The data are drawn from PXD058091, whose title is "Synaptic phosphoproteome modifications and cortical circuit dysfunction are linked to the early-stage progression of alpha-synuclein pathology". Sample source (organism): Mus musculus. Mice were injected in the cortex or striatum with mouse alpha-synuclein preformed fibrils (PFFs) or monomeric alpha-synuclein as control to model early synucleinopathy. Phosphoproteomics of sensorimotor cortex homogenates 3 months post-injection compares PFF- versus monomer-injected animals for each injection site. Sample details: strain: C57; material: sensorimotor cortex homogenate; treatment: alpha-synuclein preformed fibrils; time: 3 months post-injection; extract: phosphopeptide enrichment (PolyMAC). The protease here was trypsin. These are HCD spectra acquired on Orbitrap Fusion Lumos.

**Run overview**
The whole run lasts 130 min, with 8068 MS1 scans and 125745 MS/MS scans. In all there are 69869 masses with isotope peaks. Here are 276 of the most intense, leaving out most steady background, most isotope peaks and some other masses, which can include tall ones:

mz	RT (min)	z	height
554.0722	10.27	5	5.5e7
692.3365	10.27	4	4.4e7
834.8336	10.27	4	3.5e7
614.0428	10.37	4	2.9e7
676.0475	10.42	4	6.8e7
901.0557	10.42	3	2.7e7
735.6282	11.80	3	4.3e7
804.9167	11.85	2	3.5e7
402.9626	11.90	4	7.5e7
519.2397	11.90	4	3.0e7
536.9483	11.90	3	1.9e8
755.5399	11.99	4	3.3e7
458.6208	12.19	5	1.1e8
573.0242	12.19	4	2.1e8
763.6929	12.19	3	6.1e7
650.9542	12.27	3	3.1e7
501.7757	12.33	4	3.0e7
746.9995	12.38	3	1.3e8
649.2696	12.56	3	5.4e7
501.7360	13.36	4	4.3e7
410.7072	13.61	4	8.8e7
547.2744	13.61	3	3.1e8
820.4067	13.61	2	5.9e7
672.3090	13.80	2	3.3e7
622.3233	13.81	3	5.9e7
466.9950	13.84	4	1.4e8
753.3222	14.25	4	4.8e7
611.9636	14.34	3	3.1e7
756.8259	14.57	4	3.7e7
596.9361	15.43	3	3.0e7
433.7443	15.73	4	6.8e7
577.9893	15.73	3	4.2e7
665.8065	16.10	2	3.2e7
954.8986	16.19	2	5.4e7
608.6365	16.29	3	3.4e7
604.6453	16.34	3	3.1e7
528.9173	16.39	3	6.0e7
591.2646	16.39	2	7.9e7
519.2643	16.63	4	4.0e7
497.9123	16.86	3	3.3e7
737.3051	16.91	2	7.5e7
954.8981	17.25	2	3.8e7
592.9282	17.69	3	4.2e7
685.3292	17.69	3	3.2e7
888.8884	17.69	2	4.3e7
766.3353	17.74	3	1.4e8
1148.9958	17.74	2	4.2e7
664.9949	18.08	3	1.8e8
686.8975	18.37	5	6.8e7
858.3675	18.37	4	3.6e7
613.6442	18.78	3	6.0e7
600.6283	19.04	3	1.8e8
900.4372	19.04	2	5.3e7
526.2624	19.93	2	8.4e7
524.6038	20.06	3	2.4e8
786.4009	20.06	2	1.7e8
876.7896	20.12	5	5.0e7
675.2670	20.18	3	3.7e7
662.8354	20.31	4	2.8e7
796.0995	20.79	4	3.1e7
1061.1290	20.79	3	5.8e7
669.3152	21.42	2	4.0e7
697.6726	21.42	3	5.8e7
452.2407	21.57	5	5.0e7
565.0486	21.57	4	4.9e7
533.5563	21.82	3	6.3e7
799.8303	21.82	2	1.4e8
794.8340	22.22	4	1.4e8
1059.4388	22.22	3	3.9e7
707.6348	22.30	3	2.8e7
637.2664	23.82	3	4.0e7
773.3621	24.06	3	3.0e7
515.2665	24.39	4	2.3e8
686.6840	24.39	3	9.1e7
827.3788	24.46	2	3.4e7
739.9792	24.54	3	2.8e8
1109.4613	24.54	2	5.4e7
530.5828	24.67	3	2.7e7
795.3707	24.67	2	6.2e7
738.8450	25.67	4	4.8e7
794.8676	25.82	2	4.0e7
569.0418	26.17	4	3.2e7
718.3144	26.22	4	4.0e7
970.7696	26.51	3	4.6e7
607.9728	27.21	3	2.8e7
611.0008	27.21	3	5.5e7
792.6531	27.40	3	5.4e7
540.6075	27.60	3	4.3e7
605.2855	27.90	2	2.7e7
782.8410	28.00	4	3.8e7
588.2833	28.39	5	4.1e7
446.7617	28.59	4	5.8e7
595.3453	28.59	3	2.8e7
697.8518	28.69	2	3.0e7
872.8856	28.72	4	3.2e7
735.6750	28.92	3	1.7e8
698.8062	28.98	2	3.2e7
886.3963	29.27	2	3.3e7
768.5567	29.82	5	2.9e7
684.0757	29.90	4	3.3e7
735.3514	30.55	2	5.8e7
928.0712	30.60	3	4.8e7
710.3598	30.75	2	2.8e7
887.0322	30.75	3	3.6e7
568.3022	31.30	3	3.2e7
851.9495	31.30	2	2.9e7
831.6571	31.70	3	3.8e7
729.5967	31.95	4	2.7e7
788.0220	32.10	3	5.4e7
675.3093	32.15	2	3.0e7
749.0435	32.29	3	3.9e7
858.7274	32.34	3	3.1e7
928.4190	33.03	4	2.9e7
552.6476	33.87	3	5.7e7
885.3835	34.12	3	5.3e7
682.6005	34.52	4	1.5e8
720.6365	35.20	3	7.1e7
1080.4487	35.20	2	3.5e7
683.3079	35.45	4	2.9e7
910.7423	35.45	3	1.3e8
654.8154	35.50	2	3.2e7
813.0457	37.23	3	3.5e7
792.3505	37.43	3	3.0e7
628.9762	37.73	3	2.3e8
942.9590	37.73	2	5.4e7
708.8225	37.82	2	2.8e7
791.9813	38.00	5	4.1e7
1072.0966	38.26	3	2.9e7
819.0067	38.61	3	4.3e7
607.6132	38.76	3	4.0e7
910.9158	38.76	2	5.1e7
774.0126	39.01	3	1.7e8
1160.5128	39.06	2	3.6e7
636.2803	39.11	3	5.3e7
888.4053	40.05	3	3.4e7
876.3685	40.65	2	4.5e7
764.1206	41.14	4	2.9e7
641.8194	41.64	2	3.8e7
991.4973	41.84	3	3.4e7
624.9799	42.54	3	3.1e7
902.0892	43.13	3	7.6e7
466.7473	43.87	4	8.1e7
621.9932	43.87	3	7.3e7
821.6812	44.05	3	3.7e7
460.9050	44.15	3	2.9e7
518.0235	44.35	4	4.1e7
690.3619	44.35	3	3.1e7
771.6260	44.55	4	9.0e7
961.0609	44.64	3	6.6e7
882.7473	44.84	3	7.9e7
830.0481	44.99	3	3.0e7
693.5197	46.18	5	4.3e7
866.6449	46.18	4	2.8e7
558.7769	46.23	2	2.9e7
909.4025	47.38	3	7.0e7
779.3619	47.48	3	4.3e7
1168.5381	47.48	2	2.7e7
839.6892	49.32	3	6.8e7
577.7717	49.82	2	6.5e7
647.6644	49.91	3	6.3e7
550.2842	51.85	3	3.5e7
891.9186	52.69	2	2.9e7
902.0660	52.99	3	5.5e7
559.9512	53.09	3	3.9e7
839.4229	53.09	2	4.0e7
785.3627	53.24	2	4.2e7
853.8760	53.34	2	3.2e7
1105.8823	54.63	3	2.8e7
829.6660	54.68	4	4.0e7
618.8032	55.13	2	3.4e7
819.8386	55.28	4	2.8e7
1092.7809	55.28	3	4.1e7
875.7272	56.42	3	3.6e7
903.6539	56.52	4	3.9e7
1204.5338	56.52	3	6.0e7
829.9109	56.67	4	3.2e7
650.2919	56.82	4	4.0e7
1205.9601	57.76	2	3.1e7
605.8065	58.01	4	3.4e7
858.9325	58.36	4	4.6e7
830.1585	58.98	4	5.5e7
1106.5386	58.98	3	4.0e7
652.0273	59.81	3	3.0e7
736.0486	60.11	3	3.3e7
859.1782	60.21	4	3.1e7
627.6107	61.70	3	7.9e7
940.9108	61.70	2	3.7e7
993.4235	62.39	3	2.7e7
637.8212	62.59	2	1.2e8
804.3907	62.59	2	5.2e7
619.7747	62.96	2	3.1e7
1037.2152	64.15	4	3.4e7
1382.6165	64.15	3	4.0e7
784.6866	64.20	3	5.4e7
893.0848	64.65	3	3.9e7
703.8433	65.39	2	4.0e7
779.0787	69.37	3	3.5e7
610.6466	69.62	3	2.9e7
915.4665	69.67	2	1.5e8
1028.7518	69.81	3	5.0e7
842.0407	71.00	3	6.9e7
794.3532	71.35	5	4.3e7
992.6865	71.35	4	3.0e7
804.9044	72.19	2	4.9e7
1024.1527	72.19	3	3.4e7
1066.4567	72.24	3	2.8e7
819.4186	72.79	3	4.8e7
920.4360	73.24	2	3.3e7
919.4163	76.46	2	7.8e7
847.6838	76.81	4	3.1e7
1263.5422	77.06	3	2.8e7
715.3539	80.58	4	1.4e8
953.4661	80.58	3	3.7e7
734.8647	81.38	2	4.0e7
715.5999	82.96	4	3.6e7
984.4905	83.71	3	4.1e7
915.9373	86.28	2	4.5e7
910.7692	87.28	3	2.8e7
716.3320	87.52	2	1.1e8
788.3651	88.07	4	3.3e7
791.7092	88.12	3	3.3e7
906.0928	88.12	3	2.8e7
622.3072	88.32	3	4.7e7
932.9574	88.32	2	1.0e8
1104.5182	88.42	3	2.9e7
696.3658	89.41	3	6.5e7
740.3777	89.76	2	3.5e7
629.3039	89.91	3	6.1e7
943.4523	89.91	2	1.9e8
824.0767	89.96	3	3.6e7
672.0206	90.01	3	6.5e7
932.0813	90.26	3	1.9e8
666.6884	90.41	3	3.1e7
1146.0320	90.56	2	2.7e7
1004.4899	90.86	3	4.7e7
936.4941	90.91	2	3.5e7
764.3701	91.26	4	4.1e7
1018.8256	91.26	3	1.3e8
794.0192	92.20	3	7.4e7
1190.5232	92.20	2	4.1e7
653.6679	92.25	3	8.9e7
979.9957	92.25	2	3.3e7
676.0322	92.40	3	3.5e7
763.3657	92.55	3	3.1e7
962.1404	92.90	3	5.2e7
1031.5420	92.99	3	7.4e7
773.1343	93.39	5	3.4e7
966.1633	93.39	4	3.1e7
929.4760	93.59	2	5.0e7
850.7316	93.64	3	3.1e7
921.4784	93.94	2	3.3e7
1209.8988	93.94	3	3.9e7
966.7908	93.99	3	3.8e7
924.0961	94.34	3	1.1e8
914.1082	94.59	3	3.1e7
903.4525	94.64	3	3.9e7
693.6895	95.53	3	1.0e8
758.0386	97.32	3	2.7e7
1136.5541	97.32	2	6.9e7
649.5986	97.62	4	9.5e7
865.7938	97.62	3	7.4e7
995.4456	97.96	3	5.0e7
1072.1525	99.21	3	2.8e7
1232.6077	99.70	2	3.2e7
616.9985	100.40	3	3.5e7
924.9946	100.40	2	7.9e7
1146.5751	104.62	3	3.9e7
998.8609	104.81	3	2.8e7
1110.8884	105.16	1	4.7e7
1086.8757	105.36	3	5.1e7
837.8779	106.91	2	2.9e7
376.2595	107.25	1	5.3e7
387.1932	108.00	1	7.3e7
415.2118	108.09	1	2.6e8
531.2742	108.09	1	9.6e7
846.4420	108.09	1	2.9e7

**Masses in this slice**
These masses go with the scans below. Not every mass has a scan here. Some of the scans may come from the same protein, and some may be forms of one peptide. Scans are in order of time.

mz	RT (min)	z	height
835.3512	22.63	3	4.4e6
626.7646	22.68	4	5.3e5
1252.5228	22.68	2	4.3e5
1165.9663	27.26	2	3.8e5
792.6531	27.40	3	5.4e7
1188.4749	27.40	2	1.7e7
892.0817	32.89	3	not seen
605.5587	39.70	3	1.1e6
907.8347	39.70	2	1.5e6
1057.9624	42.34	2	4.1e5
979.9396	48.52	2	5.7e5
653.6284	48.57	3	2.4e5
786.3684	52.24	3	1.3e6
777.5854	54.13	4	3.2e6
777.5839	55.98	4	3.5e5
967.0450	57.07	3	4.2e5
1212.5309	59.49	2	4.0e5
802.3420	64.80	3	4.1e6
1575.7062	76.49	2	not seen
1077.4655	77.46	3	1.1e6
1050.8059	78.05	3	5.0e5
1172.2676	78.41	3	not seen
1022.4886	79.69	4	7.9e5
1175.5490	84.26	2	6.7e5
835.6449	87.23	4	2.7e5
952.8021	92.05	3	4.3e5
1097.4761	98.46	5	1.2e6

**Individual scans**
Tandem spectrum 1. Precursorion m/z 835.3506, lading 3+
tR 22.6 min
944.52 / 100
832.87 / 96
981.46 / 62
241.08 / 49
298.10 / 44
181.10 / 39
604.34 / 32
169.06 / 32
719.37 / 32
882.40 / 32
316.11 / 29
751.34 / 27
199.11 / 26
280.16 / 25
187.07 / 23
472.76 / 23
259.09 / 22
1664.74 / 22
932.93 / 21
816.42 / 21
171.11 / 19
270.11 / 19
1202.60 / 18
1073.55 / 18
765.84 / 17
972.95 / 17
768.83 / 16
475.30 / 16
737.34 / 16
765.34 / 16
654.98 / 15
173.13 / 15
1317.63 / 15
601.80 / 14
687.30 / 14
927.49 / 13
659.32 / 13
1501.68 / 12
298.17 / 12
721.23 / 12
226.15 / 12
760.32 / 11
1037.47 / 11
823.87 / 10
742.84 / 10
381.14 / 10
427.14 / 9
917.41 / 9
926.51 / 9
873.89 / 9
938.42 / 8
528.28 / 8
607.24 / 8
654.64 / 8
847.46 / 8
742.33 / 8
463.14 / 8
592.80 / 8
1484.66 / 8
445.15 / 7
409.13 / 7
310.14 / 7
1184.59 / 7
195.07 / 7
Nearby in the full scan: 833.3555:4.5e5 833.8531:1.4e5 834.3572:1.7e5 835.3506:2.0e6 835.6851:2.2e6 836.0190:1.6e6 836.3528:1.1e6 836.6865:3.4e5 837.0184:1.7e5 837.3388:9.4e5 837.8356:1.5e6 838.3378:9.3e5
Ion assignments:
y4: 475.30
y5: 604.34
y6: 719.37
y7: 847.46
y8: 944.52
y8++: 472.76
y9: 1073.55
y10: 1202.60
y10++: 601.80
y11: 1317.63
y11++: 659.32
b2: 187.07
b3: 316.11
b4: 445.15
b7: 742.33
y8-H2O: 926.51
y8-NH3: 927.49
y9-H2O++: 528.28
y10-H2O: 1184.59
y10-H2O++: 592.80
y13-H3PO4: 1501.68
y13-H3PO4++: 751.34
y14-H3PO4: 1664.74
y14-H3PO4++: 832.87
y15-H3PO4++: 882.40
y16-H3PO4++: 932.93
y17-H3PO4++: 981.46
b2-H2O: 169.06
b3-H2O: 298.10
b4-H2O: 427.14
int(PT-CO): 171.11
int(PT-H2O): 181.10
int(PT): 199.11
int(PK): 226.15
int(EE-H2O): 241.08
int(EE): 259.09
int(PTV-H2O): 280.16
int(PTV): 298.17
Potential peptides: {"EGEEPTVYS(ph)DDEEPKDETARK": "99%"}
From: Membrane-associated progesterone receptor component 1 (Pgrmc1, O55022)

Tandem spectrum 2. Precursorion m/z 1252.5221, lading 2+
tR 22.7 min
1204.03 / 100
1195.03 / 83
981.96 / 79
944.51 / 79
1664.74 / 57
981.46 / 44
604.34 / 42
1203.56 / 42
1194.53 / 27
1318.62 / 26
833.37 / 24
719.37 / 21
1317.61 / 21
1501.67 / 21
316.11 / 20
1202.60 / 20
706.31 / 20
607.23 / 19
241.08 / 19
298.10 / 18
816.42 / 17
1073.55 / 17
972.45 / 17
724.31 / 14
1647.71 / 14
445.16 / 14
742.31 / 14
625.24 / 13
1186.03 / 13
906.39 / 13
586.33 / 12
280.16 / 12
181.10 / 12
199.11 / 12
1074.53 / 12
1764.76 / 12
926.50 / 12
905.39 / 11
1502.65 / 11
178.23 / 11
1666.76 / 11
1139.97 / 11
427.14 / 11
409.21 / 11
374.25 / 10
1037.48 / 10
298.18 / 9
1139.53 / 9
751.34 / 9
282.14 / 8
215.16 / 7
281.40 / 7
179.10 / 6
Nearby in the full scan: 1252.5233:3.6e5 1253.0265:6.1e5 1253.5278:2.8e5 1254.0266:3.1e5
Same neutral mass as scan 1, at another charge and at about the same time. Shared peaks include that scan's b4, b7, y5, y6, y8, y9, y10 and y11.
Ion assignments:
y3: 374.25
y5: 604.34
y6: 719.37
y8: 944.51
y9: 1073.55
y10: 1202.60
y11: 1317.61
b3: 316.11
b4: 445.16
b7: 742.31
b8: 905.39
y5-H2O: 586.33
y8-H2O: 926.50
y13-H3PO4: 1501.67
y13-H3PO4++: 751.34
y14-H3PO4: 1664.74
y17-H3PO4++: 981.46
b3-H2O: 298.10
b4-H2O: 427.14
b6-H2O: 625.24
b7-H2O: 724.31
int(PT-H2O): 181.10
int(PT): 199.11
int(PTV-H2O): 280.16
int(PTV): 298.18
b8 isotope: 906.39
y17-H3PO4++ isotope: 981.96
y11 isotope: 1318.62
Potential peptides: {"EGEEPTVYS(ph)DDEEPKDETARK": "99%"}
From: Membrane-associated progesterone receptor component 1 (Pgrmc1, O55022)

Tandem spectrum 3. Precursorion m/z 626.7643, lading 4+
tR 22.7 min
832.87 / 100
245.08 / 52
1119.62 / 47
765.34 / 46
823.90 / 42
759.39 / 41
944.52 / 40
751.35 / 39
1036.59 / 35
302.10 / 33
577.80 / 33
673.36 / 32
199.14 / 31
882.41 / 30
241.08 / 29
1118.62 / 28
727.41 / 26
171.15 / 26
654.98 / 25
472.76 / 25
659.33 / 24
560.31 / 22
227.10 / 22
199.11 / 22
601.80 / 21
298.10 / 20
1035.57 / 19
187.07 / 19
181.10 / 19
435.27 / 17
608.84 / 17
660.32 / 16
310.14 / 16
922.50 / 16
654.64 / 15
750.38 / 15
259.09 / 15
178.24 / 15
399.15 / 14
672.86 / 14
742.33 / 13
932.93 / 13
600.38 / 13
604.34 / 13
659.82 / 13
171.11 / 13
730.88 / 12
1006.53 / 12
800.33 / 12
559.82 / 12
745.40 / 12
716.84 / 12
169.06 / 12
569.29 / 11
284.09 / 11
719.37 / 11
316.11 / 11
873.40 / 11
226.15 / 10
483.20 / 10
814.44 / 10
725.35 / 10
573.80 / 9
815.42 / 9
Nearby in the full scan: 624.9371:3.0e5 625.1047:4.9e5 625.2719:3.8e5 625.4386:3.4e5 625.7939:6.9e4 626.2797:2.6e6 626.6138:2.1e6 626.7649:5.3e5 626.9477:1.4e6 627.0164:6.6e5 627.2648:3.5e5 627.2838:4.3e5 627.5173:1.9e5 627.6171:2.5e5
The same neutral mass as scan 2, at another charge and at about the same time. Recurring here: scan 2's b3, y5, y6 and y8.
Ion assignments:
y5: 604.34
y6: 719.37
y8: 944.52
y8++: 472.76
y10++: 601.80
y12++: 716.84
y13++: 800.33
b2: 187.07
b3: 316.11
y13-H3PO4++: 751.35
y14-H3PO4++: 832.87
y15-H3PO4++: 882.41
y16-H3PO4++: 932.93
b2-H2O: 169.06
b3-H2O: 298.10
Potential peptides: {"EGEEPTVYS(ph)DDEEPKDETARK": "99%"}
From: Membrane-associated progesterone receptor component 1 (Pgrmc1, O55022)

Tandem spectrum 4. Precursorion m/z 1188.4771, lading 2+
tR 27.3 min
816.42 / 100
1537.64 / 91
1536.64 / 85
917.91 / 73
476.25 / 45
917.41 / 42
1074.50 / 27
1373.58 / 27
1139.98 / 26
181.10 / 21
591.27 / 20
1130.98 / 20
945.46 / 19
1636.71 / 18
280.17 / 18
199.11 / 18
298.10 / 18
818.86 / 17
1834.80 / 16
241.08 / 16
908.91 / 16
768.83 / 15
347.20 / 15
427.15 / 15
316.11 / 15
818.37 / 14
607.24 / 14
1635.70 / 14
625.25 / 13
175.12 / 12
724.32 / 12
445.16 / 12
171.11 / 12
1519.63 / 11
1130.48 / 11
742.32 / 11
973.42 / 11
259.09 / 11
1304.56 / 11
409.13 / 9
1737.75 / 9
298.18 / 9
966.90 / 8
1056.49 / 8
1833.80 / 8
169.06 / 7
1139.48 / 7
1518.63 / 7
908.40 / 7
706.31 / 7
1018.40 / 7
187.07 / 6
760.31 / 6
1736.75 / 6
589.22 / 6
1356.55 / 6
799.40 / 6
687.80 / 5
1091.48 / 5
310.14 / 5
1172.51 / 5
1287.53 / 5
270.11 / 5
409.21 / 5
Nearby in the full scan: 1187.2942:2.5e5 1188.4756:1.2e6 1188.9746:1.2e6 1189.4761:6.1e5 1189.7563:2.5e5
Relative to scan 3, this peptide measures about 128.09 Da lighter. Shared peaks include scan 3's b2 and b3. Shifted by that mass: scan 3's y5 to 476.25 (y4 here), y6 to 591.27 (y5 here), y8 to 816.42 (y7 here).
Ion assignments:
y1: 175.12
y3: 347.20
y4: 476.25
y5: 591.27
y7: 816.42
y8: 945.46
y9: 1074.50
y11: 1304.56
b2: 187.07
b3: 316.11
b4: 445.16
b7: 742.32
y7-NH3: 799.40
y9-H2O: 1056.49
y10-NH3: 1172.51
y11-NH3: 1287.53
y12-H3PO4: 1373.58
y13-H3PO4: 1536.64
y13-H3PO4++: 768.83
y14-H3PO4++: 818.37
y15-H3PO4: 1736.75
y16-H3PO4: 1833.80
y16-H3PO4++: 917.41
b2-H2O: 169.06
b3-H2O: 298.10
b4-H2O: 427.15
b6-H2O: 625.25
b7-H2O: 724.32
p-H3PO4++: 1139.48
int(PT-CO): 171.11
int(PT-H2O): 181.10
int(PT): 199.11
int(EE-H2O): 241.08
int(EE): 259.09
int(PTV-H2O): 280.17
int(PTV): 298.18
y14-H3PO4++ isotope: 818.86
y16-H3PO4++ isotope: 917.91
y13-H3PO4 isotope: 1537.64
y15-H3PO4 isotope: 1737.75
y16-H3PO4 isotope: 1834.80
Potential peptides: {"EGEEPTVYS(ph)DDEEPKDETAR": "99%"}
From: Membrane-associated progesterone receptor component 1 (Pgrmc1, O55022)

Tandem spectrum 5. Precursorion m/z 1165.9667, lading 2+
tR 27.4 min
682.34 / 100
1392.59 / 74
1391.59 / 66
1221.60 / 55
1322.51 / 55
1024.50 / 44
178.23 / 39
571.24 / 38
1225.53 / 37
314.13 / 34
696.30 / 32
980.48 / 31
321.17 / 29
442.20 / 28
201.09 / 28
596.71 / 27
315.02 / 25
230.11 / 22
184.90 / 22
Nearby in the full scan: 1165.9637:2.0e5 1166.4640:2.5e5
Ion assignments:
y3: 321.17
y6: 682.34
y11: 1225.53
b2: 201.09
y13-H3PO4: 1391.59
y13-H3PO4++: 696.30
int(TGA): 230.11
int(PDT): 314.13
int(PDTGA): 442.20
int(PDTGAE): 571.24
y13-H3PO4 isotope: 1392.59
Potential peptides: {"EAAPDTGAEPS(ph)PEDSDPTYSSK": "60%"}
From: Cell cycle and apoptosis regulator protein 2 (Ccar2, Q8VDP4), if the peptide is right

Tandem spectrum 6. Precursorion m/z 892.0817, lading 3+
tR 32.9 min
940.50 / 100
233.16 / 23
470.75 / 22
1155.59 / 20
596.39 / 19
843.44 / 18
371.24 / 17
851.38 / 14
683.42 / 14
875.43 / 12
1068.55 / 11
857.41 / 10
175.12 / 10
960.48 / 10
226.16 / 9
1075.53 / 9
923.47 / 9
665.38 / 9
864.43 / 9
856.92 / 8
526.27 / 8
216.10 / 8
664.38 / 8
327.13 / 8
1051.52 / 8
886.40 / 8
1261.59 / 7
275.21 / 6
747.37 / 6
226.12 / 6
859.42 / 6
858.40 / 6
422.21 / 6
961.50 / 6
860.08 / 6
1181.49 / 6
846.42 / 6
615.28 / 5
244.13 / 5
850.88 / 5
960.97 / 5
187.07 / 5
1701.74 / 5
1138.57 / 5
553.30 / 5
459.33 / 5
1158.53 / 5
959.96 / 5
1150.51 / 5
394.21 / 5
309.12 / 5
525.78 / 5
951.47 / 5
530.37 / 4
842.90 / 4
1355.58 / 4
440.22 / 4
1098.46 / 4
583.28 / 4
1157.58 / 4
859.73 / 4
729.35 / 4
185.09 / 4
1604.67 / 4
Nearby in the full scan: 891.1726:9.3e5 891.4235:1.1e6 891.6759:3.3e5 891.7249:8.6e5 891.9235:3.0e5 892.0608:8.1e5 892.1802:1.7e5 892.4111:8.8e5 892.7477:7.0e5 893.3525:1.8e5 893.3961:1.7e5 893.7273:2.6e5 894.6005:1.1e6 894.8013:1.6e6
Ion assignments:
y1: 175.12
y3: 371.24
y5: 596.39
y6: 683.42
y7: 843.44
y8: 940.50
y8++: 470.75
y9: 1068.55
y10: 1155.59
y16++: 856.92
b2: 187.07
y8-NH3: 923.47
y9-H2O++: 525.78
y9-NH3++: 526.27
y10-NH3: 1138.57
y18-H3PO4++: 959.96
b4-H2O: 327.13
b5-H2O: 440.22
b6-H2O: 553.30
b11-H2O: 1098.46
p-H3PO4+++: 859.42
p-NH3+++: 886.40
int(SP): 185.09
int(SQ): 216.10
int(QP): 226.12
int(PK): 226.16
Potential peptides: {"EGASLLSHS(ph)PGTSSQSQPC(cam)SPKPVR": "90%"}
From: mRNA (2'-O-methyladenosine-N(6)-)-methyltransferase (Pcif1, P59114)

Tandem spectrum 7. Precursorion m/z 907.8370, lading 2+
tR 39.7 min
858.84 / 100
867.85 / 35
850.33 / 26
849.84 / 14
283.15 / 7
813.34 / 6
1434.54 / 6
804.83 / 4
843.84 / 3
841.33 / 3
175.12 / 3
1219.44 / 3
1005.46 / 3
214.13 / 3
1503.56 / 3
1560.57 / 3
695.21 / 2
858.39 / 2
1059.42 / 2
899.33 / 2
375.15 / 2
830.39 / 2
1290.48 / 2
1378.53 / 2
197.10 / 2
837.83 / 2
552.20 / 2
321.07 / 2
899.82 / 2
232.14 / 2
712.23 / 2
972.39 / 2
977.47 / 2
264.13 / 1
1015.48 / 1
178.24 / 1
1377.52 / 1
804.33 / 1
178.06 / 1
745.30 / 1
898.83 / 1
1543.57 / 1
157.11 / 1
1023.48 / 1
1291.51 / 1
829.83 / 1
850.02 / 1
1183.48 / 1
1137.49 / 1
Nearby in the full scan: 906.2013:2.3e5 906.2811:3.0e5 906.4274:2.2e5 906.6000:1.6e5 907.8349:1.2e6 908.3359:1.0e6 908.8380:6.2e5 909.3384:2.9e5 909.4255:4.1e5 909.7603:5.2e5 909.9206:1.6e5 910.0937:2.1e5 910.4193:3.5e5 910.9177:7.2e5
Ion assignments:
y1: 175.12
y2: 232.14
y4: 552.20
y5: 712.23
y7: 972.39
y8: 1059.42
y9: 1219.44
y10: 1290.48
y11: 1377.52
y12: 1434.54
b2: 214.13
y1-H2O: 157.11
y3-NH3: 375.15
y5-NH3: 695.21
y13-H3PO4: 1503.56
y14-H3PO4: 1560.57
b2-NH3: 197.10
b3-H3PO4: 283.15
b8-H3PO4: 745.30
b9-H3PO4: 858.39
b10-H3PO4: 1005.46
p-H3PO4++: 858.84
p-H2O++: 898.83
p-NH3++: 899.33
int(C(cam)C(cam)): 321.07
y11 isotope: 1378.53
Potential peptides: {"RGS(ph)GSAC(cam)SLFC(cam)C(cam)C(cam)GR": "99%"}
From: Mucolipin-1 (Mcoln1, Q99J21)

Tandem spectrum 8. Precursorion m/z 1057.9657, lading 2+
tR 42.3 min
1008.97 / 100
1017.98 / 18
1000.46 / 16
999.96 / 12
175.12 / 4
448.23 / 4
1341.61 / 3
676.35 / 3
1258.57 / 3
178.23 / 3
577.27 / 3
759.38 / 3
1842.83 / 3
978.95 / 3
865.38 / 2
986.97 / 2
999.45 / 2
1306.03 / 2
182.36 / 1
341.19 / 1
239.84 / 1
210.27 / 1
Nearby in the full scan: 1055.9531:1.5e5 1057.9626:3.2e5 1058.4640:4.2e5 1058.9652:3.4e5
Ion assignments:
y1: 175.12
y3: 448.23
y5: 676.35
b6: 577.27
b11: 1258.57
y6-H3PO4: 759.38
b4-H2O: 341.19
b12-H3PO4: 1341.61
b15-H3PO4++: 865.38
b16-H3PO4: 1842.83
p-H3PO4++: 1008.97
Potential peptides: {"STVASMMHRQET(ph)VEC(cam)LR": "85%"}
From: Calcium/calmodulin-dependent protein kinase type II subunit gamma (Camk2g, Q923T9)

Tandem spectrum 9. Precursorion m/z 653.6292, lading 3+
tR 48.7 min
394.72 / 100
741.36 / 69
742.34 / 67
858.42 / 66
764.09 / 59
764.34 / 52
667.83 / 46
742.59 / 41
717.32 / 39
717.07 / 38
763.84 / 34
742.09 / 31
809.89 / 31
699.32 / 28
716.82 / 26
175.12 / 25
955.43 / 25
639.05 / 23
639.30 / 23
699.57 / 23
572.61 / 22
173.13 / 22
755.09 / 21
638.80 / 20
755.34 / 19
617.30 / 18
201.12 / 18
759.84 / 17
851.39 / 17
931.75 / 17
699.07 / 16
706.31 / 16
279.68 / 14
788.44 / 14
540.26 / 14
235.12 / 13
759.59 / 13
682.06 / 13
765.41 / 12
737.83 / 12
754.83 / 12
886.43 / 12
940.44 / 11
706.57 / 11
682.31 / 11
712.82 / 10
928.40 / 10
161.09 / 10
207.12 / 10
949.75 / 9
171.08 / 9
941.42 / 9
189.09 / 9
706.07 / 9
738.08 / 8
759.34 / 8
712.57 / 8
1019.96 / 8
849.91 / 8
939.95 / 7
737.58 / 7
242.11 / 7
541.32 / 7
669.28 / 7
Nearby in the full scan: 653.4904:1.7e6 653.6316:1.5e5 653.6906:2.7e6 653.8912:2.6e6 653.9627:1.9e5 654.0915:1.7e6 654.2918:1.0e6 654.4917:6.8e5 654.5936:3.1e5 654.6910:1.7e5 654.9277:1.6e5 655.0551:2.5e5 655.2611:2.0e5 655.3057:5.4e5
Ion assignments:
y1: 175.12
y4++: 279.68
y6: 788.44
y6++: 394.72
y10++: 617.30
y11++: 667.83
y12++: 741.36
y13++: 809.89
y13+++: 540.26
y14++: 858.42
y14+++: 572.61
y4-NH3: 541.32
y7-NH3: 886.43
y14-NH3++: 849.91
Potential peptides: {"Y(ph)PHFTC(cam)AVDTENIRR": "99%"}
From: Guanine nucleotide-binding protein G(s) subunit alpha isoforms XLas (Gnas, Q6R0H7) (or a close relative)

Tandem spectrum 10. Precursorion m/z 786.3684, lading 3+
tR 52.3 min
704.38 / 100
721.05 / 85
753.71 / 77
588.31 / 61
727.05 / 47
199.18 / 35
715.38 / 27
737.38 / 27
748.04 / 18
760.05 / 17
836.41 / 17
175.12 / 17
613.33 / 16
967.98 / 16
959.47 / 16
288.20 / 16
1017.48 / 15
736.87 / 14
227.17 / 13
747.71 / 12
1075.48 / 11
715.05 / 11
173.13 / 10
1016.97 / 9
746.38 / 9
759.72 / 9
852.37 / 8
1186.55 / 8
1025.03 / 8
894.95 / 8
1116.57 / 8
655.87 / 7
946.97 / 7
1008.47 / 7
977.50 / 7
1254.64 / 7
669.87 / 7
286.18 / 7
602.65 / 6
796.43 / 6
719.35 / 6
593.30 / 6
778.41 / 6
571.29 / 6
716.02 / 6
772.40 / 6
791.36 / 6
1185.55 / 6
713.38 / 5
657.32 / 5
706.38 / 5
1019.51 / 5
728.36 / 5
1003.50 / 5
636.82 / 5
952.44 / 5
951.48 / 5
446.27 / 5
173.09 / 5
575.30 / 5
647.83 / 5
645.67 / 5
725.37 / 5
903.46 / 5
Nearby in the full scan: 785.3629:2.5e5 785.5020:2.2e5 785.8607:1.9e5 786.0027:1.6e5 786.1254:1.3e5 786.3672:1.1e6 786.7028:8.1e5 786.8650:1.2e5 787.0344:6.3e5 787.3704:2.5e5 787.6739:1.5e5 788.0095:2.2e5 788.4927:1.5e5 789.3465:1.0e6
Ion assignments:
y1: 175.12
y5: 588.31
y7: 852.37
b2: 227.17
b10++: 613.33
b11++: 669.87
y5-NH3: 571.29
y6-H3PO4: 657.32
y17-H3PO4++: 1016.97
b12-H3PO4++: 704.38
b14-H3PO4++: 836.41
a2: 199.18
p-H3PO4+++: 753.71
y17-H3PO4++ isotope: 1017.48
Potential peptides: {"LLEGEEERLRLS(ph)PS(ph)PTSQR": "90%"}
From: Prelamin-A/C (Lmna, P48678)

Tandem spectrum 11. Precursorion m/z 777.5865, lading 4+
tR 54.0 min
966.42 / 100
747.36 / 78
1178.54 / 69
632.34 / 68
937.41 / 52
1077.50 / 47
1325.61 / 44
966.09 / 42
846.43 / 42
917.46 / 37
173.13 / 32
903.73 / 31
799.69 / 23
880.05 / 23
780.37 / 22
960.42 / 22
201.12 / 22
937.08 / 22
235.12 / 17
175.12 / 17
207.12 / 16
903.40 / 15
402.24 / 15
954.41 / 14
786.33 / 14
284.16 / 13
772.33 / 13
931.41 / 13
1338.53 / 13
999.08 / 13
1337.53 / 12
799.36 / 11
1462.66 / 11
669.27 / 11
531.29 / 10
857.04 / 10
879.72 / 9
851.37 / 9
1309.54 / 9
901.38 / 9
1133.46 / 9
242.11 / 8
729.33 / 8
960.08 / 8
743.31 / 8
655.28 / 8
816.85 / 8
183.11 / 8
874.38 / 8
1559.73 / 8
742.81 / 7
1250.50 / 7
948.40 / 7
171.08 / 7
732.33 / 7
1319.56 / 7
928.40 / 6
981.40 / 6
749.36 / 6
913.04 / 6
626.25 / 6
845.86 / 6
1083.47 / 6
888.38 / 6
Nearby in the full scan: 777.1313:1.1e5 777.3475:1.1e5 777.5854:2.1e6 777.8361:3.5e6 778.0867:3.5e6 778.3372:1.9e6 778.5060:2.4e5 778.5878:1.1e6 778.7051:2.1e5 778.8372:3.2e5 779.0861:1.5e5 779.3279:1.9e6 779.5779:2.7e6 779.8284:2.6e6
Ion assignments:
y1: 175.12
y3: 402.24
y4: 531.29
y5: 632.34
y6: 747.36
y7: 846.43
y8: 917.46
y9: 1077.50
y10: 1178.54
y11: 1325.61
y12: 1462.66
y13: 1559.73
y13++: 780.37
y19+++: 799.36
b2: 201.12
y17-NH3++: 1083.47
b2-H2O: 183.11
b3-H2O: 284.16
a2: 173.13
int(PH-CO): 207.12
int(PH): 235.12
y19+++ isotope: 799.69
Potential peptides: {"ISTAS(ph)GDGRHYC(cam)YPHFTC(cam)AVDTENIR": "35%", "IST(ph)ASGDGRHYC(cam)YPHFTC(cam)AVDTENIR": "30%", "ISTASGDGRHY(ph)C(cam)YPHFTC(cam)AVDTENIR": "15%", "IS(ph)TASGDGRHYC(cam)YPHFTC(cam)AVDTENIR": "10%"}
From: Guanine nucleotide-binding protein G(s) subunit alpha isoforms XLas (Gnas, Q6R0H7)

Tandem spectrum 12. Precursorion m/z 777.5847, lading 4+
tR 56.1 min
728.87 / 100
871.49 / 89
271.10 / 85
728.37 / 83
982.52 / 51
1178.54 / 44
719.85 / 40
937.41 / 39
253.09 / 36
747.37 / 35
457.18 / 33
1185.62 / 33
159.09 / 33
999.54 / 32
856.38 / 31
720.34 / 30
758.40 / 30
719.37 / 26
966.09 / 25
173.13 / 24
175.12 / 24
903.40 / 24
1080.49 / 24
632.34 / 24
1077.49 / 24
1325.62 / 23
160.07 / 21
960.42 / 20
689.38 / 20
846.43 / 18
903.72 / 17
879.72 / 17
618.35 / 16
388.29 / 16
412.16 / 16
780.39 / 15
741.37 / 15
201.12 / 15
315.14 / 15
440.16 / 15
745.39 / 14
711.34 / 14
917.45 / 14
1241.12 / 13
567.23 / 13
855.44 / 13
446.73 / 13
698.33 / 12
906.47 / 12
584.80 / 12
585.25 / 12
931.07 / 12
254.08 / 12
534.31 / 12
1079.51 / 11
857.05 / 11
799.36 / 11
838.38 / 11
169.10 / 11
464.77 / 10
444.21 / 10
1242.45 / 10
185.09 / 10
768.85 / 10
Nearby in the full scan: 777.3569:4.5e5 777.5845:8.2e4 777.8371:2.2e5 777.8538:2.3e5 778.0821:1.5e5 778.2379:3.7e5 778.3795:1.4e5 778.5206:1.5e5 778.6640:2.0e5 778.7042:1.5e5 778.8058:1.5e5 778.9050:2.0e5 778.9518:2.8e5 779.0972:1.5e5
Ion assignments:
y1: 175.12
y5: 632.34
y6: 747.37
y7: 846.43
y9: 1077.49
y10: 1178.54
y11: 1325.62
b2: 201.12
a2: 173.13
Potential peptides: {"ISTASGDGRHY(ph)C(cam)YPHFTC(cam)AVDTENIR": "35%", "ISTASGDGRHYC(cam)Y(ph)PHFTC(cam)AVDTENIR": "35%", "ISTAS(ph)GDGRHYC(cam)YPHFTC(cam)AVDTENIR": "10%", "IST(ph)ASGDGRHYC(cam)YPHFTC(cam)AVDTENIR": "10%"}
From: Guanine nucleotide-binding protein G(s) subunit alpha isoforms XLas (Gnas, Q6R0H7)

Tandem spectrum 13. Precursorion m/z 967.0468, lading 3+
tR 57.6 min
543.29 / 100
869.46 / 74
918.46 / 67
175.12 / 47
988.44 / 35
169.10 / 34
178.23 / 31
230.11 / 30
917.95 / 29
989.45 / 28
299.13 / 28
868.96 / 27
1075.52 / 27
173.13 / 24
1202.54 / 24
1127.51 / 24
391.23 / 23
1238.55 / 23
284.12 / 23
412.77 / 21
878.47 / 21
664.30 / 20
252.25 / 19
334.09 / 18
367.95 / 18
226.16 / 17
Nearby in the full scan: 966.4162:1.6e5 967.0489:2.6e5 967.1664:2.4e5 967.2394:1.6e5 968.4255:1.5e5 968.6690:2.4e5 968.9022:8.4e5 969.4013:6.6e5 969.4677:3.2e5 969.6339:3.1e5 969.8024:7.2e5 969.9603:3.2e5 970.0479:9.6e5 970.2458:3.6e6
Ion assignments: nothing assigned
Potential peptides: none found

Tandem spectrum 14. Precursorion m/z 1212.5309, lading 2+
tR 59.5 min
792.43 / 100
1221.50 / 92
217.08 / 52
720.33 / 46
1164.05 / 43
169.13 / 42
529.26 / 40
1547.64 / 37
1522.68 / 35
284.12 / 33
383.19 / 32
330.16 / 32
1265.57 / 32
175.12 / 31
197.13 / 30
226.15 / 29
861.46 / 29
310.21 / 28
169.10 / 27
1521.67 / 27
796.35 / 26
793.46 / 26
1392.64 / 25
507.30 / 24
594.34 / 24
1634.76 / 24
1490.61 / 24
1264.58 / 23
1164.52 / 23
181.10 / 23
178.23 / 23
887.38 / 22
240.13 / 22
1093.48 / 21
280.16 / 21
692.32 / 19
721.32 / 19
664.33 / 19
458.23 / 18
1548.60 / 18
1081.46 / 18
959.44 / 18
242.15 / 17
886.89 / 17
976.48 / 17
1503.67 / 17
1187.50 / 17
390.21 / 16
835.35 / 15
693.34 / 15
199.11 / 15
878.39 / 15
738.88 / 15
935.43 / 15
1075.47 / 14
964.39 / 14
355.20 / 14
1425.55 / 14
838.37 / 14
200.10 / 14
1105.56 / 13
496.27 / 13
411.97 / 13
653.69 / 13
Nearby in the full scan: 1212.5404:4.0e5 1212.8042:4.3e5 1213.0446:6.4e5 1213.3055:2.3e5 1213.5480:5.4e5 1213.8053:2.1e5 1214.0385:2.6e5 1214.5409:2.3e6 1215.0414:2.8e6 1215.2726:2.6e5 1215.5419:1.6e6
Ion assignments:
y1: 175.12
y4: 507.30
y5: 594.34
y7: 792.43
y8: 959.44
y12: 1490.61
b2: 217.08
b3: 330.16
b4: 458.23
b5: 529.26
b6: 692.32
y8-H3PO4: 861.46
y9-H3PO4: 976.48
y11-H3PO4: 1264.58
y12-H3PO4: 1392.64
y13-H3PO4: 1521.67
y14-H3PO4: 1634.76
a6: 664.33
y13-H3PO4 isotope: 1522.68
Potential peptides: {"SELQAYIEQC(cam)QDS(ph)PTSGKFR": "99%"}
From: Mucolipin-1 (Mcoln1, Q99J21)

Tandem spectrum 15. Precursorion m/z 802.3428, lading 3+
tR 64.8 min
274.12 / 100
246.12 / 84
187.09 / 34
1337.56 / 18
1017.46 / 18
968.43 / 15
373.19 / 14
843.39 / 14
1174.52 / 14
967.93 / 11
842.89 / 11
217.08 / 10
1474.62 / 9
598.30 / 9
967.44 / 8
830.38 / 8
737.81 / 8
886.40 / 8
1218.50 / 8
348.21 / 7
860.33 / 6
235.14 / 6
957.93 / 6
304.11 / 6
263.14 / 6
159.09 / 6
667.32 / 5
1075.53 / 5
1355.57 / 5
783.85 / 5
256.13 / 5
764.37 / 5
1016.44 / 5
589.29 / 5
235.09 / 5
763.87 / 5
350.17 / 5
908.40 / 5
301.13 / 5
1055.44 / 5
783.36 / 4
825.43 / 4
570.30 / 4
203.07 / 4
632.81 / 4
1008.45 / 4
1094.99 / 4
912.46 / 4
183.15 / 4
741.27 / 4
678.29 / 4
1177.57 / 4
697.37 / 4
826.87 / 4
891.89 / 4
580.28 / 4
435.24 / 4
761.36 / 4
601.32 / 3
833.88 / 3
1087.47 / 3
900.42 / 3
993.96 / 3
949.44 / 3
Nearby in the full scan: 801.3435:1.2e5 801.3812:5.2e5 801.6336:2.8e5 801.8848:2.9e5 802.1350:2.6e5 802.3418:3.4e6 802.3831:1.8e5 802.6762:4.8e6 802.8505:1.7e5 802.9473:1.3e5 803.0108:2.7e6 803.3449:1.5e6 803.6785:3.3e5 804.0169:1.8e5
Ion assignments:
y2: 235.09
y16++: 891.89
y18+++: 678.29
b2: 274.12
b3: 373.19
y2-H2O: 217.08
y3-H2O: 304.11
y9-H3PO4: 860.33
y10-H3PO4: 1016.44
y11-H3PO4: 1087.47
y12-H3PO4: 1174.52
y13-H3PO4: 1337.56
y14-H3PO4: 1474.62
y14-H3PO4++: 737.81
y16-H3PO4++: 842.89
y17-H3PO4++: 886.40
y18-H3PO4++: 967.93
y19-H3PO4++: 1017.46
b13-H2O++: 763.87
b13-NH3++: 764.37
b16-H3PO4++: 900.42
a2: 246.12
int(SD): 203.07
int(VY-CO): 235.14
int(VY): 263.14
int(HY): 301.13
int(PLH): 348.21
int(VYS): 350.17
int(SPLH): 435.24
int(PLHYS): 598.30
immonium W: 159.09
y16-H3PO4++ isotope: 843.39
y18-H3PO4++ isotope: 968.43
Potential peptides: {"SWVYSPLHYSARPAS(ph)DGESDT": "80%", "SWVYSPLHYS(ph)ARPASDGESDT": "10%", "SWVYSPLHYSARPASDGES(ph)DT": "5%"}
From: Phosphatidylinositol 4-phosphate 5-kinase type-1 gamma (Pip5k1c, O70161)

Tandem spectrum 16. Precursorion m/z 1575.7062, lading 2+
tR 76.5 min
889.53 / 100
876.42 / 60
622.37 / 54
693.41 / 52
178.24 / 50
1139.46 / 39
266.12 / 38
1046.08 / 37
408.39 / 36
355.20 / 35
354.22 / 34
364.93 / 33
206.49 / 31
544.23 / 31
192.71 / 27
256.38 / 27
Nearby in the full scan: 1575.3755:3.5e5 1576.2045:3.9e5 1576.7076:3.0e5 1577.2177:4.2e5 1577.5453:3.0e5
Ion assignments:
y5: 622.37
y6: 693.41
y8: 889.53
b8: 876.42
y3-H2O: 354.22
y3-NH3: 355.20
int(HQ): 266.12
Potential peptides: {"LTESMTNVLEGDSMDQDVES(ph)PVAIHQPK": "60%"}
From: G protein-activated inward rectifier potassium channel 2 (Kcnj6, Q0VB45), if the peptide is right

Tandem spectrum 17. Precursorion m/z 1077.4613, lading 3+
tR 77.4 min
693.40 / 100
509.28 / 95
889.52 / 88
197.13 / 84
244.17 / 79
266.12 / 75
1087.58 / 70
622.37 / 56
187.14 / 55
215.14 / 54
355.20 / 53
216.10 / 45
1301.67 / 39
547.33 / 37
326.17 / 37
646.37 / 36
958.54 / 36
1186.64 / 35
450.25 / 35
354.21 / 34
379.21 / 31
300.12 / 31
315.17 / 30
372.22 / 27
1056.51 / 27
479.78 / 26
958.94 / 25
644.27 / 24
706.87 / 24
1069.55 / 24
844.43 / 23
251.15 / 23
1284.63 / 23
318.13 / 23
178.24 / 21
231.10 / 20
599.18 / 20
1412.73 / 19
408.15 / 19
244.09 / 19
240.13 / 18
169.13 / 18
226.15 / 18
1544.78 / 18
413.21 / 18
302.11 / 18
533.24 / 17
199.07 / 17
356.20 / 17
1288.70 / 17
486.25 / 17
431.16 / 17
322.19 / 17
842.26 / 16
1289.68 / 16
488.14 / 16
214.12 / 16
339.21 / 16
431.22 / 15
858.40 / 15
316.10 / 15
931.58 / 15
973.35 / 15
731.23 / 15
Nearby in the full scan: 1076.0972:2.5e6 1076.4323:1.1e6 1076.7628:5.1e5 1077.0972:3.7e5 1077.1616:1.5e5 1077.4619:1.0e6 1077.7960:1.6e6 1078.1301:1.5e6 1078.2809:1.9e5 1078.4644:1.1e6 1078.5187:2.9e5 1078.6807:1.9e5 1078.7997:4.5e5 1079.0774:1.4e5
Ion assignments:
y2: 244.17
y3: 372.22
y4: 509.28
y5: 622.37
y6: 693.40
y8: 889.52
y11: 1284.63
b2: 215.14
b4: 431.22
y2-H2O: 226.15
y3-H2O: 354.21
y3-NH3: 355.20
y9-H3PO4: 958.54
y9-H3PO4++: 479.78
y10-H3PO4: 1087.58
y14-H3PO4: 1544.78
b2-H2O: 197.13
b3-H2O: 326.17
b8-H3PO4: 858.40
a2: 187.14
int(NV): 214.12
int(DQ-CO): 216.10
int(TE): 231.10
int(DQ): 244.09
int(IH): 251.15
int(HQ): 266.12
int(TES-H2O): 300.12
int(TES): 318.13
int(AIH): 322.19
int(IHQ): 379.21
int(PVAIHQ): 646.37
Potential peptides: {"LTESMT(ph)NVLEGDSMDQDVES(ph)PVAIHQPK": "50%", "LTESMTNVLEGDS(ph)MDQDVES(ph)PVAIHQPK": "40%", "LTES(ph)MTNVLEGDSMDQDVES(ph)PVAIHQPK": "5%"}
From: G protein-activated inward rectifier potassium channel 2 (Kcnj6, Q0VB45)

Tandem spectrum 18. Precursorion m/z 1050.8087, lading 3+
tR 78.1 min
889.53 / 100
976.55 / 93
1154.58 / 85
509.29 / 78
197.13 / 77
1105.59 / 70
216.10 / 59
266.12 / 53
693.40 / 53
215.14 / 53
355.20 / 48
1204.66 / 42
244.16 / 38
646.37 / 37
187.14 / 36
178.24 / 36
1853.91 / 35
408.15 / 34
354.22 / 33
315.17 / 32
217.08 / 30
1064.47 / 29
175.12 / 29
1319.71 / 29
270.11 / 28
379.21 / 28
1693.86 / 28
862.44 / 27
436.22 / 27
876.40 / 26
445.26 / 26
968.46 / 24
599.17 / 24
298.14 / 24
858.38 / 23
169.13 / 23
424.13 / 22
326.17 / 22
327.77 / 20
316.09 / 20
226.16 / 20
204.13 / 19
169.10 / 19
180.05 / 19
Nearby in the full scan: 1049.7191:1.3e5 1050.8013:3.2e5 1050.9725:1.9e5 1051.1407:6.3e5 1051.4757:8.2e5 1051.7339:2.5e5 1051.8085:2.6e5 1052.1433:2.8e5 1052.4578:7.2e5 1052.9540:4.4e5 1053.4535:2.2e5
Ion assignments:
y2: 244.16
y4: 509.29
y6: 693.40
y8: 889.53
y8++: 445.26
y9: 976.55
y10: 1105.59
y11: 1204.66
y12: 1319.71
b2: 215.14
b8: 876.40
y2-H2O: 226.16
y3-NH3: 355.20
b2-H2O: 197.13
b3-H2O: 326.17
a2: 187.14
int(TN): 216.10
int(ES): 217.08
int(HQ): 266.12
int(TNV): 315.17
int(IHQ): 379.21
int(PVAIHQ): 646.37
Potential peptides: {"LTESMTNVLEGDS(ph)MDQDVESPVAIHQPK": "80%", "LTESMT(ph)NVLEGDSMDQDVESPVAIHQPK": "5%"}
From: G protein-activated inward rectifier potassium channel 2 (Kcnj6, Q0VB45)

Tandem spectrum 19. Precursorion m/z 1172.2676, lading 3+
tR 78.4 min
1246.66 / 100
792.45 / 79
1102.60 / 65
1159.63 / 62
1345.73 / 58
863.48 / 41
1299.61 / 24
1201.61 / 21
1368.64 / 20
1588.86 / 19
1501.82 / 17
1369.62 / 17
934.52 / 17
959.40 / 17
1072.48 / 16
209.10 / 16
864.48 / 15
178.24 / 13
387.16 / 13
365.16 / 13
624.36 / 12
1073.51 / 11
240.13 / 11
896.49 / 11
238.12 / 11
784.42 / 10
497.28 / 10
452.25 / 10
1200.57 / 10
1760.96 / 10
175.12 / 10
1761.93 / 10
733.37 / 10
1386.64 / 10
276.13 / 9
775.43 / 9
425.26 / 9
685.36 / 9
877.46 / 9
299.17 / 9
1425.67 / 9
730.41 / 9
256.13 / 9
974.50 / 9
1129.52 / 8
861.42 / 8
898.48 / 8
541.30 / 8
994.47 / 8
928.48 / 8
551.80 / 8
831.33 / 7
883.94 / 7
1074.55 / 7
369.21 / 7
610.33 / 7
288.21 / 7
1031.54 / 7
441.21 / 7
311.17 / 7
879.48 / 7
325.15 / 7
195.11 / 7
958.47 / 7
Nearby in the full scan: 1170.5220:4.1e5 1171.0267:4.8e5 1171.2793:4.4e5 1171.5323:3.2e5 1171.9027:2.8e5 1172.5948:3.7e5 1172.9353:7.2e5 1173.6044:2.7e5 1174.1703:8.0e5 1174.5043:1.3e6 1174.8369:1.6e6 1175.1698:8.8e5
Ion assignments:
y1: 175.12
y2: 288.21
y3: 425.26
y5: 624.36
y7: 792.45
y8: 863.48
y9: 934.52
y11: 1102.60
y12: 1159.63
y13: 1246.66
y14: 1345.73
y16: 1501.82
y17: 1588.86
y19: 1760.96
b2: 209.10
b9: 959.40
b10: 1072.48
b11: 1129.52
b13: 1299.61
b14: 1386.64
y7-NH3: 775.43
b4-H3PO4: 365.16
b8-H3PO4: 733.37
b9-H3PO4: 861.42
b10-H3PO4: 974.50
b11-H3PO4: 1031.54
b14-H2O: 1368.64
b14-NH3: 1369.62
int(PAS-H2O): 238.12
int(PAA): 240.13
int(PAS): 256.13
int(QLG): 299.17
int(PAAA): 311.17
int(PASL): 369.21
int(PGTLTA): 541.30
Potential peptides: {"AHSS(ph)PASLQLGAVSPGTLTASGVVSGPAAAPAAQHLR": "70%", "AHS(ph)SPASLQLGAVSPGTLTASGVVSGPAAAPAAQHLR": "20%", "AHSSPAS(ph)LQLGAVSPGTLTASGVVSGPAAAPAAQHLR": "5%"}
From: Transcriptional coactivator YAP1 (Yap1, P46938)

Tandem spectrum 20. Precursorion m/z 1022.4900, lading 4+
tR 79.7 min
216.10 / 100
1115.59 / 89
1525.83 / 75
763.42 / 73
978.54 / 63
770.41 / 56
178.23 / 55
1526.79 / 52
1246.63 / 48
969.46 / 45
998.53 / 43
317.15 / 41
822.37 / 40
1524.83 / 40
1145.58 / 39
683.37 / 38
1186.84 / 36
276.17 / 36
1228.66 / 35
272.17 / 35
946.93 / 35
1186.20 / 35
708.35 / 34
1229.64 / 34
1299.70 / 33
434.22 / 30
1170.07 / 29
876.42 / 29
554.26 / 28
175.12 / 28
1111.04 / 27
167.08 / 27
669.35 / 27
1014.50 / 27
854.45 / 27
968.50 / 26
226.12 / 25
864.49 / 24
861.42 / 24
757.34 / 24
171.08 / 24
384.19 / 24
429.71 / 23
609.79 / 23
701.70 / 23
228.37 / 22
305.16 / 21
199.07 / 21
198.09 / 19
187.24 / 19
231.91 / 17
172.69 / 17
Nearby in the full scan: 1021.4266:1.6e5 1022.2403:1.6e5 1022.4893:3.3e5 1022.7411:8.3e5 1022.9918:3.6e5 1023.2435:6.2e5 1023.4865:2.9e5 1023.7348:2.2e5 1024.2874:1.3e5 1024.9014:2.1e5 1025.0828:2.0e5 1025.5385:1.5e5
Ion assignments:
y1: 175.12
y2: 276.17
y7: 864.49
y8: 978.54
y9: 1115.59
y11: 1299.70
y13: 1524.83
y19++: 1111.04
b2: 216.10
b3: 317.15
y15-H3PO4++: 854.45
b2-H2O: 198.09
b2-NH3: 199.07
y13 isotope: 1525.83
Potential peptides: {"TNTSSVTTTITQATATANTANTENS(ph)PQALHNSQFLLTR picked at isotope +1": "65%"}
From: E3 ubiquitin-protein ligase KCMF1 (Kcmf1, Q80UY2), if the peptide is right

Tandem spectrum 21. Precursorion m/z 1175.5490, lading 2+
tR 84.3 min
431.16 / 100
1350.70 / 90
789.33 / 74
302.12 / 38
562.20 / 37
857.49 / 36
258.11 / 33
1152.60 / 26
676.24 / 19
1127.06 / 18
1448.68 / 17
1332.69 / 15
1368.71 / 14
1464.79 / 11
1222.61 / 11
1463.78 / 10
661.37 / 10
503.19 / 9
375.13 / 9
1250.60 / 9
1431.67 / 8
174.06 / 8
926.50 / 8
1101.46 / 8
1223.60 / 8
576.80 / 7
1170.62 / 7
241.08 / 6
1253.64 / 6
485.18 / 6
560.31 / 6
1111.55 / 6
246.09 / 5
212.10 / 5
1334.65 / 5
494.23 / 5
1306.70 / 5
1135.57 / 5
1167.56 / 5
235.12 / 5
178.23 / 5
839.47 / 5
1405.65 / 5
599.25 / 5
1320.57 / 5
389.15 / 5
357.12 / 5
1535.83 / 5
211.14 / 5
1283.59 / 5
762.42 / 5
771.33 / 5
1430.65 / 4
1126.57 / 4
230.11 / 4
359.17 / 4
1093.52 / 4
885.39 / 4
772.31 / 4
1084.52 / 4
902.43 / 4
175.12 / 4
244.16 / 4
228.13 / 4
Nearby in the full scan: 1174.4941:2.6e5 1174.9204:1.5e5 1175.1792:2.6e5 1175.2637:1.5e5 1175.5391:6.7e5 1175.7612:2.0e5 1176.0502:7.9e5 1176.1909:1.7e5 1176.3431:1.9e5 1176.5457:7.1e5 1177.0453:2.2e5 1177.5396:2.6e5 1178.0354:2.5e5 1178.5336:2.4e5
Ion assignments:
y4: 560.31
y5: 661.37
y7: 857.49
y12: 1448.68
b1: 174.06
b2: 302.12
b3: 431.16
b4: 562.20
b5: 676.24
b6: 789.33
y7-H2O: 839.47
y8-H3PO4: 926.50
y10-H3PO4: 1152.60
y10-H3PO4++: 576.80
y11-H3PO4: 1253.64
y12-H3PO4: 1350.70
y13-H3PO4: 1463.78
b6-NH3: 772.31
b7-NH3: 885.39
p-H3PO4++: 1126.57
int(LP): 211.14
int(NL): 228.13
int(QE-CO): 230.11
int(MN): 246.09
int(QE): 258.11
int(EMN-H2O): 357.12
int(MNL): 359.17
int(EMN): 375.13
int(QEM): 389.15
int(QEMN): 503.19
y13-H3PO4 isotope: 1464.79
Potential peptides: {"(ac)-MQEMNLLPTPES(ph)PVTRQEK": "99%"}
From: 26S proteasome regulatory subunit 6A (Psmc3, O88685)

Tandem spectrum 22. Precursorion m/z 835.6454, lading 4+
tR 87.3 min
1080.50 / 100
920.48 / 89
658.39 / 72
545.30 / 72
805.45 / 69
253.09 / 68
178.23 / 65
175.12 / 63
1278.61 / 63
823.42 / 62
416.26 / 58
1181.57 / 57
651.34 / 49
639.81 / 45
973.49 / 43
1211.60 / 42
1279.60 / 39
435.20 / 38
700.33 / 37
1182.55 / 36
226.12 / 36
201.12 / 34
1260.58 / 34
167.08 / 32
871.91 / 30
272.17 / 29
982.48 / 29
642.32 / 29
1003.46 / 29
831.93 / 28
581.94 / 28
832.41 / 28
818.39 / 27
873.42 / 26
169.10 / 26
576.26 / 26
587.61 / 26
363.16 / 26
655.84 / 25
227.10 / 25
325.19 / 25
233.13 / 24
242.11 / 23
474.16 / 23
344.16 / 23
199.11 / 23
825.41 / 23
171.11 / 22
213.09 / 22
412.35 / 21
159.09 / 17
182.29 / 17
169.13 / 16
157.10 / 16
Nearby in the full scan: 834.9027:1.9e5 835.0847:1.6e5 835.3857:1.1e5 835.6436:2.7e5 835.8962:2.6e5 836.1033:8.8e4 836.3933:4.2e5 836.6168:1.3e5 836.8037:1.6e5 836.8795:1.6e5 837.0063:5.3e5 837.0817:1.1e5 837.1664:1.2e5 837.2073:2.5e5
Ion assignments:
y1: 175.12
y3: 416.26
y4: 545.30
y5: 658.39
y6: 805.45
y7: 920.48
y8: 1080.50
y9: 1181.57
y10: 1278.61
y10++: 639.81
b2: 253.09
b11++: 700.33
b14+++: 587.61
b11-H3PO4++: 651.34
b14-H2O++: 871.91
b17-H3PO4++: 982.48
int(TP-CO): 171.11
int(TP): 199.11
int(TV): 201.12
int(PTC(cam)D): 474.16
int(PYTVD): 576.26
Potential peptides: {"HDLS(ph)PYRVHLTPYTVDSPTC(cam)DFLELQR": "95%"}
From: Cell cycle and apoptosis regulator protein 2 (Ccar2, Q8VDP4)

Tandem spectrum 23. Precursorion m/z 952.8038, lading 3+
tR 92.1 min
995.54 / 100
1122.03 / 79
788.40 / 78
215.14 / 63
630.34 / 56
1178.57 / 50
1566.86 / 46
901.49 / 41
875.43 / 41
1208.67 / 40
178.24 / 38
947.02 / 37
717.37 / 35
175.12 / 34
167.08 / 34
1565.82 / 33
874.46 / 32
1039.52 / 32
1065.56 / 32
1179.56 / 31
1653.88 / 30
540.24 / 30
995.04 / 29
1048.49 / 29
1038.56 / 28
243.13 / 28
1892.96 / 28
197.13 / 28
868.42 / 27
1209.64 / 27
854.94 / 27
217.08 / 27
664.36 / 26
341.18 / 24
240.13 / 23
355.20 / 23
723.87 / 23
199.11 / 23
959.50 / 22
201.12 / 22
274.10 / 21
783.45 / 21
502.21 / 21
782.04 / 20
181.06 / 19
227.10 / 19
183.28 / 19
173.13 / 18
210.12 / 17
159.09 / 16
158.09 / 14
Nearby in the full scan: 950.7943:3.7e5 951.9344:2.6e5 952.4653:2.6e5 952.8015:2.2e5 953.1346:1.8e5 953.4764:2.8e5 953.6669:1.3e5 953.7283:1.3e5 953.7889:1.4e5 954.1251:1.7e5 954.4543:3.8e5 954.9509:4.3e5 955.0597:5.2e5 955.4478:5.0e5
Ion assignments:
y1: 175.12
y5: 630.34
y6: 717.37
y7: 788.40
y8: 901.49
y9: 1038.56
y11: 1208.67
y19++: 995.04
b2: 217.08
b3: 274.10
y1-NH3: 158.09
b7-H2O: 540.24
int(PAA): 240.13
Potential peptides: {"ESGLGGGAAS(ph)PPAASPFLGLHIASPPNFR picked at isotope +1": "80%", "ESGLGGGAASPPAAS(ph)PFLGLHIASPPNFR picked at isotope +1": "5%"}
From: C-Jun-amino-terminal kinase-interacting protein 1 (Mapk8ip1, Q9WVI9)

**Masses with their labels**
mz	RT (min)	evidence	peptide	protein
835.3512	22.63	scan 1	EGEEPTVYS(ph)DDEEPKDETARK	Pgrmc1
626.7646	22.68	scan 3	EGEEPTVYS(ph)DDEEPKDETARK	Pgrmc1
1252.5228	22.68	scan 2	EGEEPTVYS(ph)DDEEPKDETARK	Pgrmc1
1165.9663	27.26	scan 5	EAAPDTGAEPS(ph)PEDSDPTYSSK (uncertain)	Ccar2, if the peptide is right
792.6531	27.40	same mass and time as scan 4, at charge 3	EGEEPTVYS(ph)DDEEPKDETAR	Pgrmc1
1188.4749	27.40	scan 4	EGEEPTVYS(ph)DDEEPKDETAR	Pgrmc1
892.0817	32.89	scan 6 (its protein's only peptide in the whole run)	EGASLLSHS(ph)PGTSSQSQPC(cam)SPKPVR	Pcif1 (rests on one peptide)
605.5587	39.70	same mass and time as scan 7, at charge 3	RGS(ph)GSAC(cam)SLFC(cam)C(cam)C(cam)GR	Mcoln1
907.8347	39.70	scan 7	RGS(ph)GSAC(cam)SLFC(cam)C(cam)C(cam)GR	Mcoln1
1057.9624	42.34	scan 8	STVASMMHRQET(ph)VEC(cam)LR	Camk2g
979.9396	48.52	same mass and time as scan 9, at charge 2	Y(ph)PHFTC(cam)AVDTENIRR	Gnas (or a close relative)
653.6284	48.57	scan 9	Y(ph)PHFTC(cam)AVDTENIRR	Gnas (or a close relative)
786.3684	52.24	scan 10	LLEGEEERLRLS(ph)PS(ph)PTSQR	Lmna
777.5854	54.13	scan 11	ISTAS(ph)GDGRHYC(cam)YPHFTC(cam)AVDTENIR (site uncertain)	Gnas
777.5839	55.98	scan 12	ISTASGDGRHY(ph)C(cam)YPHFTC(cam)AVDTENIR (site uncertain)	Gnas
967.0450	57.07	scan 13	unknown	-
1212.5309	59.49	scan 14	SELQAYIEQC(cam)QDS(ph)PTSGKFR	Mcoln1
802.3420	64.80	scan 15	SWVYSPLHYSARPAS(ph)DGESDT (site uncertain)	Pip5k1c
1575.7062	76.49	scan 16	LTESMTNVLEGDSMDQDVES(ph)PVAIHQPK (uncertain)	Kcnj6, if the peptide is right
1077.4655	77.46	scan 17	LTESMT(ph)NVLEGDSMDQDVES(ph)PVAIHQPK (site uncertain)	Kcnj6
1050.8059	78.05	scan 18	LTESMTNVLEGDS(ph)MDQDVESPVAIHQPK (site uncertain)	Kcnj6
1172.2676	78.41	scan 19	AHSS(ph)PASLQLGAVSPGTLTASGVVSGPAAAPAAQHLR (site uncertain)	Yap1
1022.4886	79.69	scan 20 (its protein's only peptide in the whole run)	TNTSSVTTTITQATATANTANTENS(ph)PQALHNSQFLLTR picked at isotope +1 (uncertain)	Kcmf1, if the peptide is right (rests on one peptide)
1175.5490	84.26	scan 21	(ac)-MQEMNLLPTPES(ph)PVTRQEK	Psmc3
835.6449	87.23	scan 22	HDLS(ph)PYRVHLTPYTVDSPTC(cam)DFLELQR	Ccar2
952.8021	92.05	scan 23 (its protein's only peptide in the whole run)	ESGLGGGAAS(ph)PPAASPFLGLHIASPPNFR picked at isotope +1 (site uncertain)	Mapk8ip1 (rests on one peptide)
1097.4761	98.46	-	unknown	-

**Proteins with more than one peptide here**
- Scans 1, 2, 3 and 4: 2 peptides of Membrane-associated progesterone receptor component 1 (Pgrmc1, O55022). These scans cover residues 173-193 of its 195 residues.
- Scans 7 and 14: 2 peptides of Mucolipin-1 (Mcoln1, Q99J21). These scans cover residues 535-569 of its 580 residues.
- Scans 9, 11 and 12: 2 peptides of Guanine nucleotide-binding protein G(s) subunit alpha isoforms XLas (Gnas, Q6R0H7). These scans cover residues 1087-1113 of its 1133 residues. 1 of the peptides could also come from a close relative.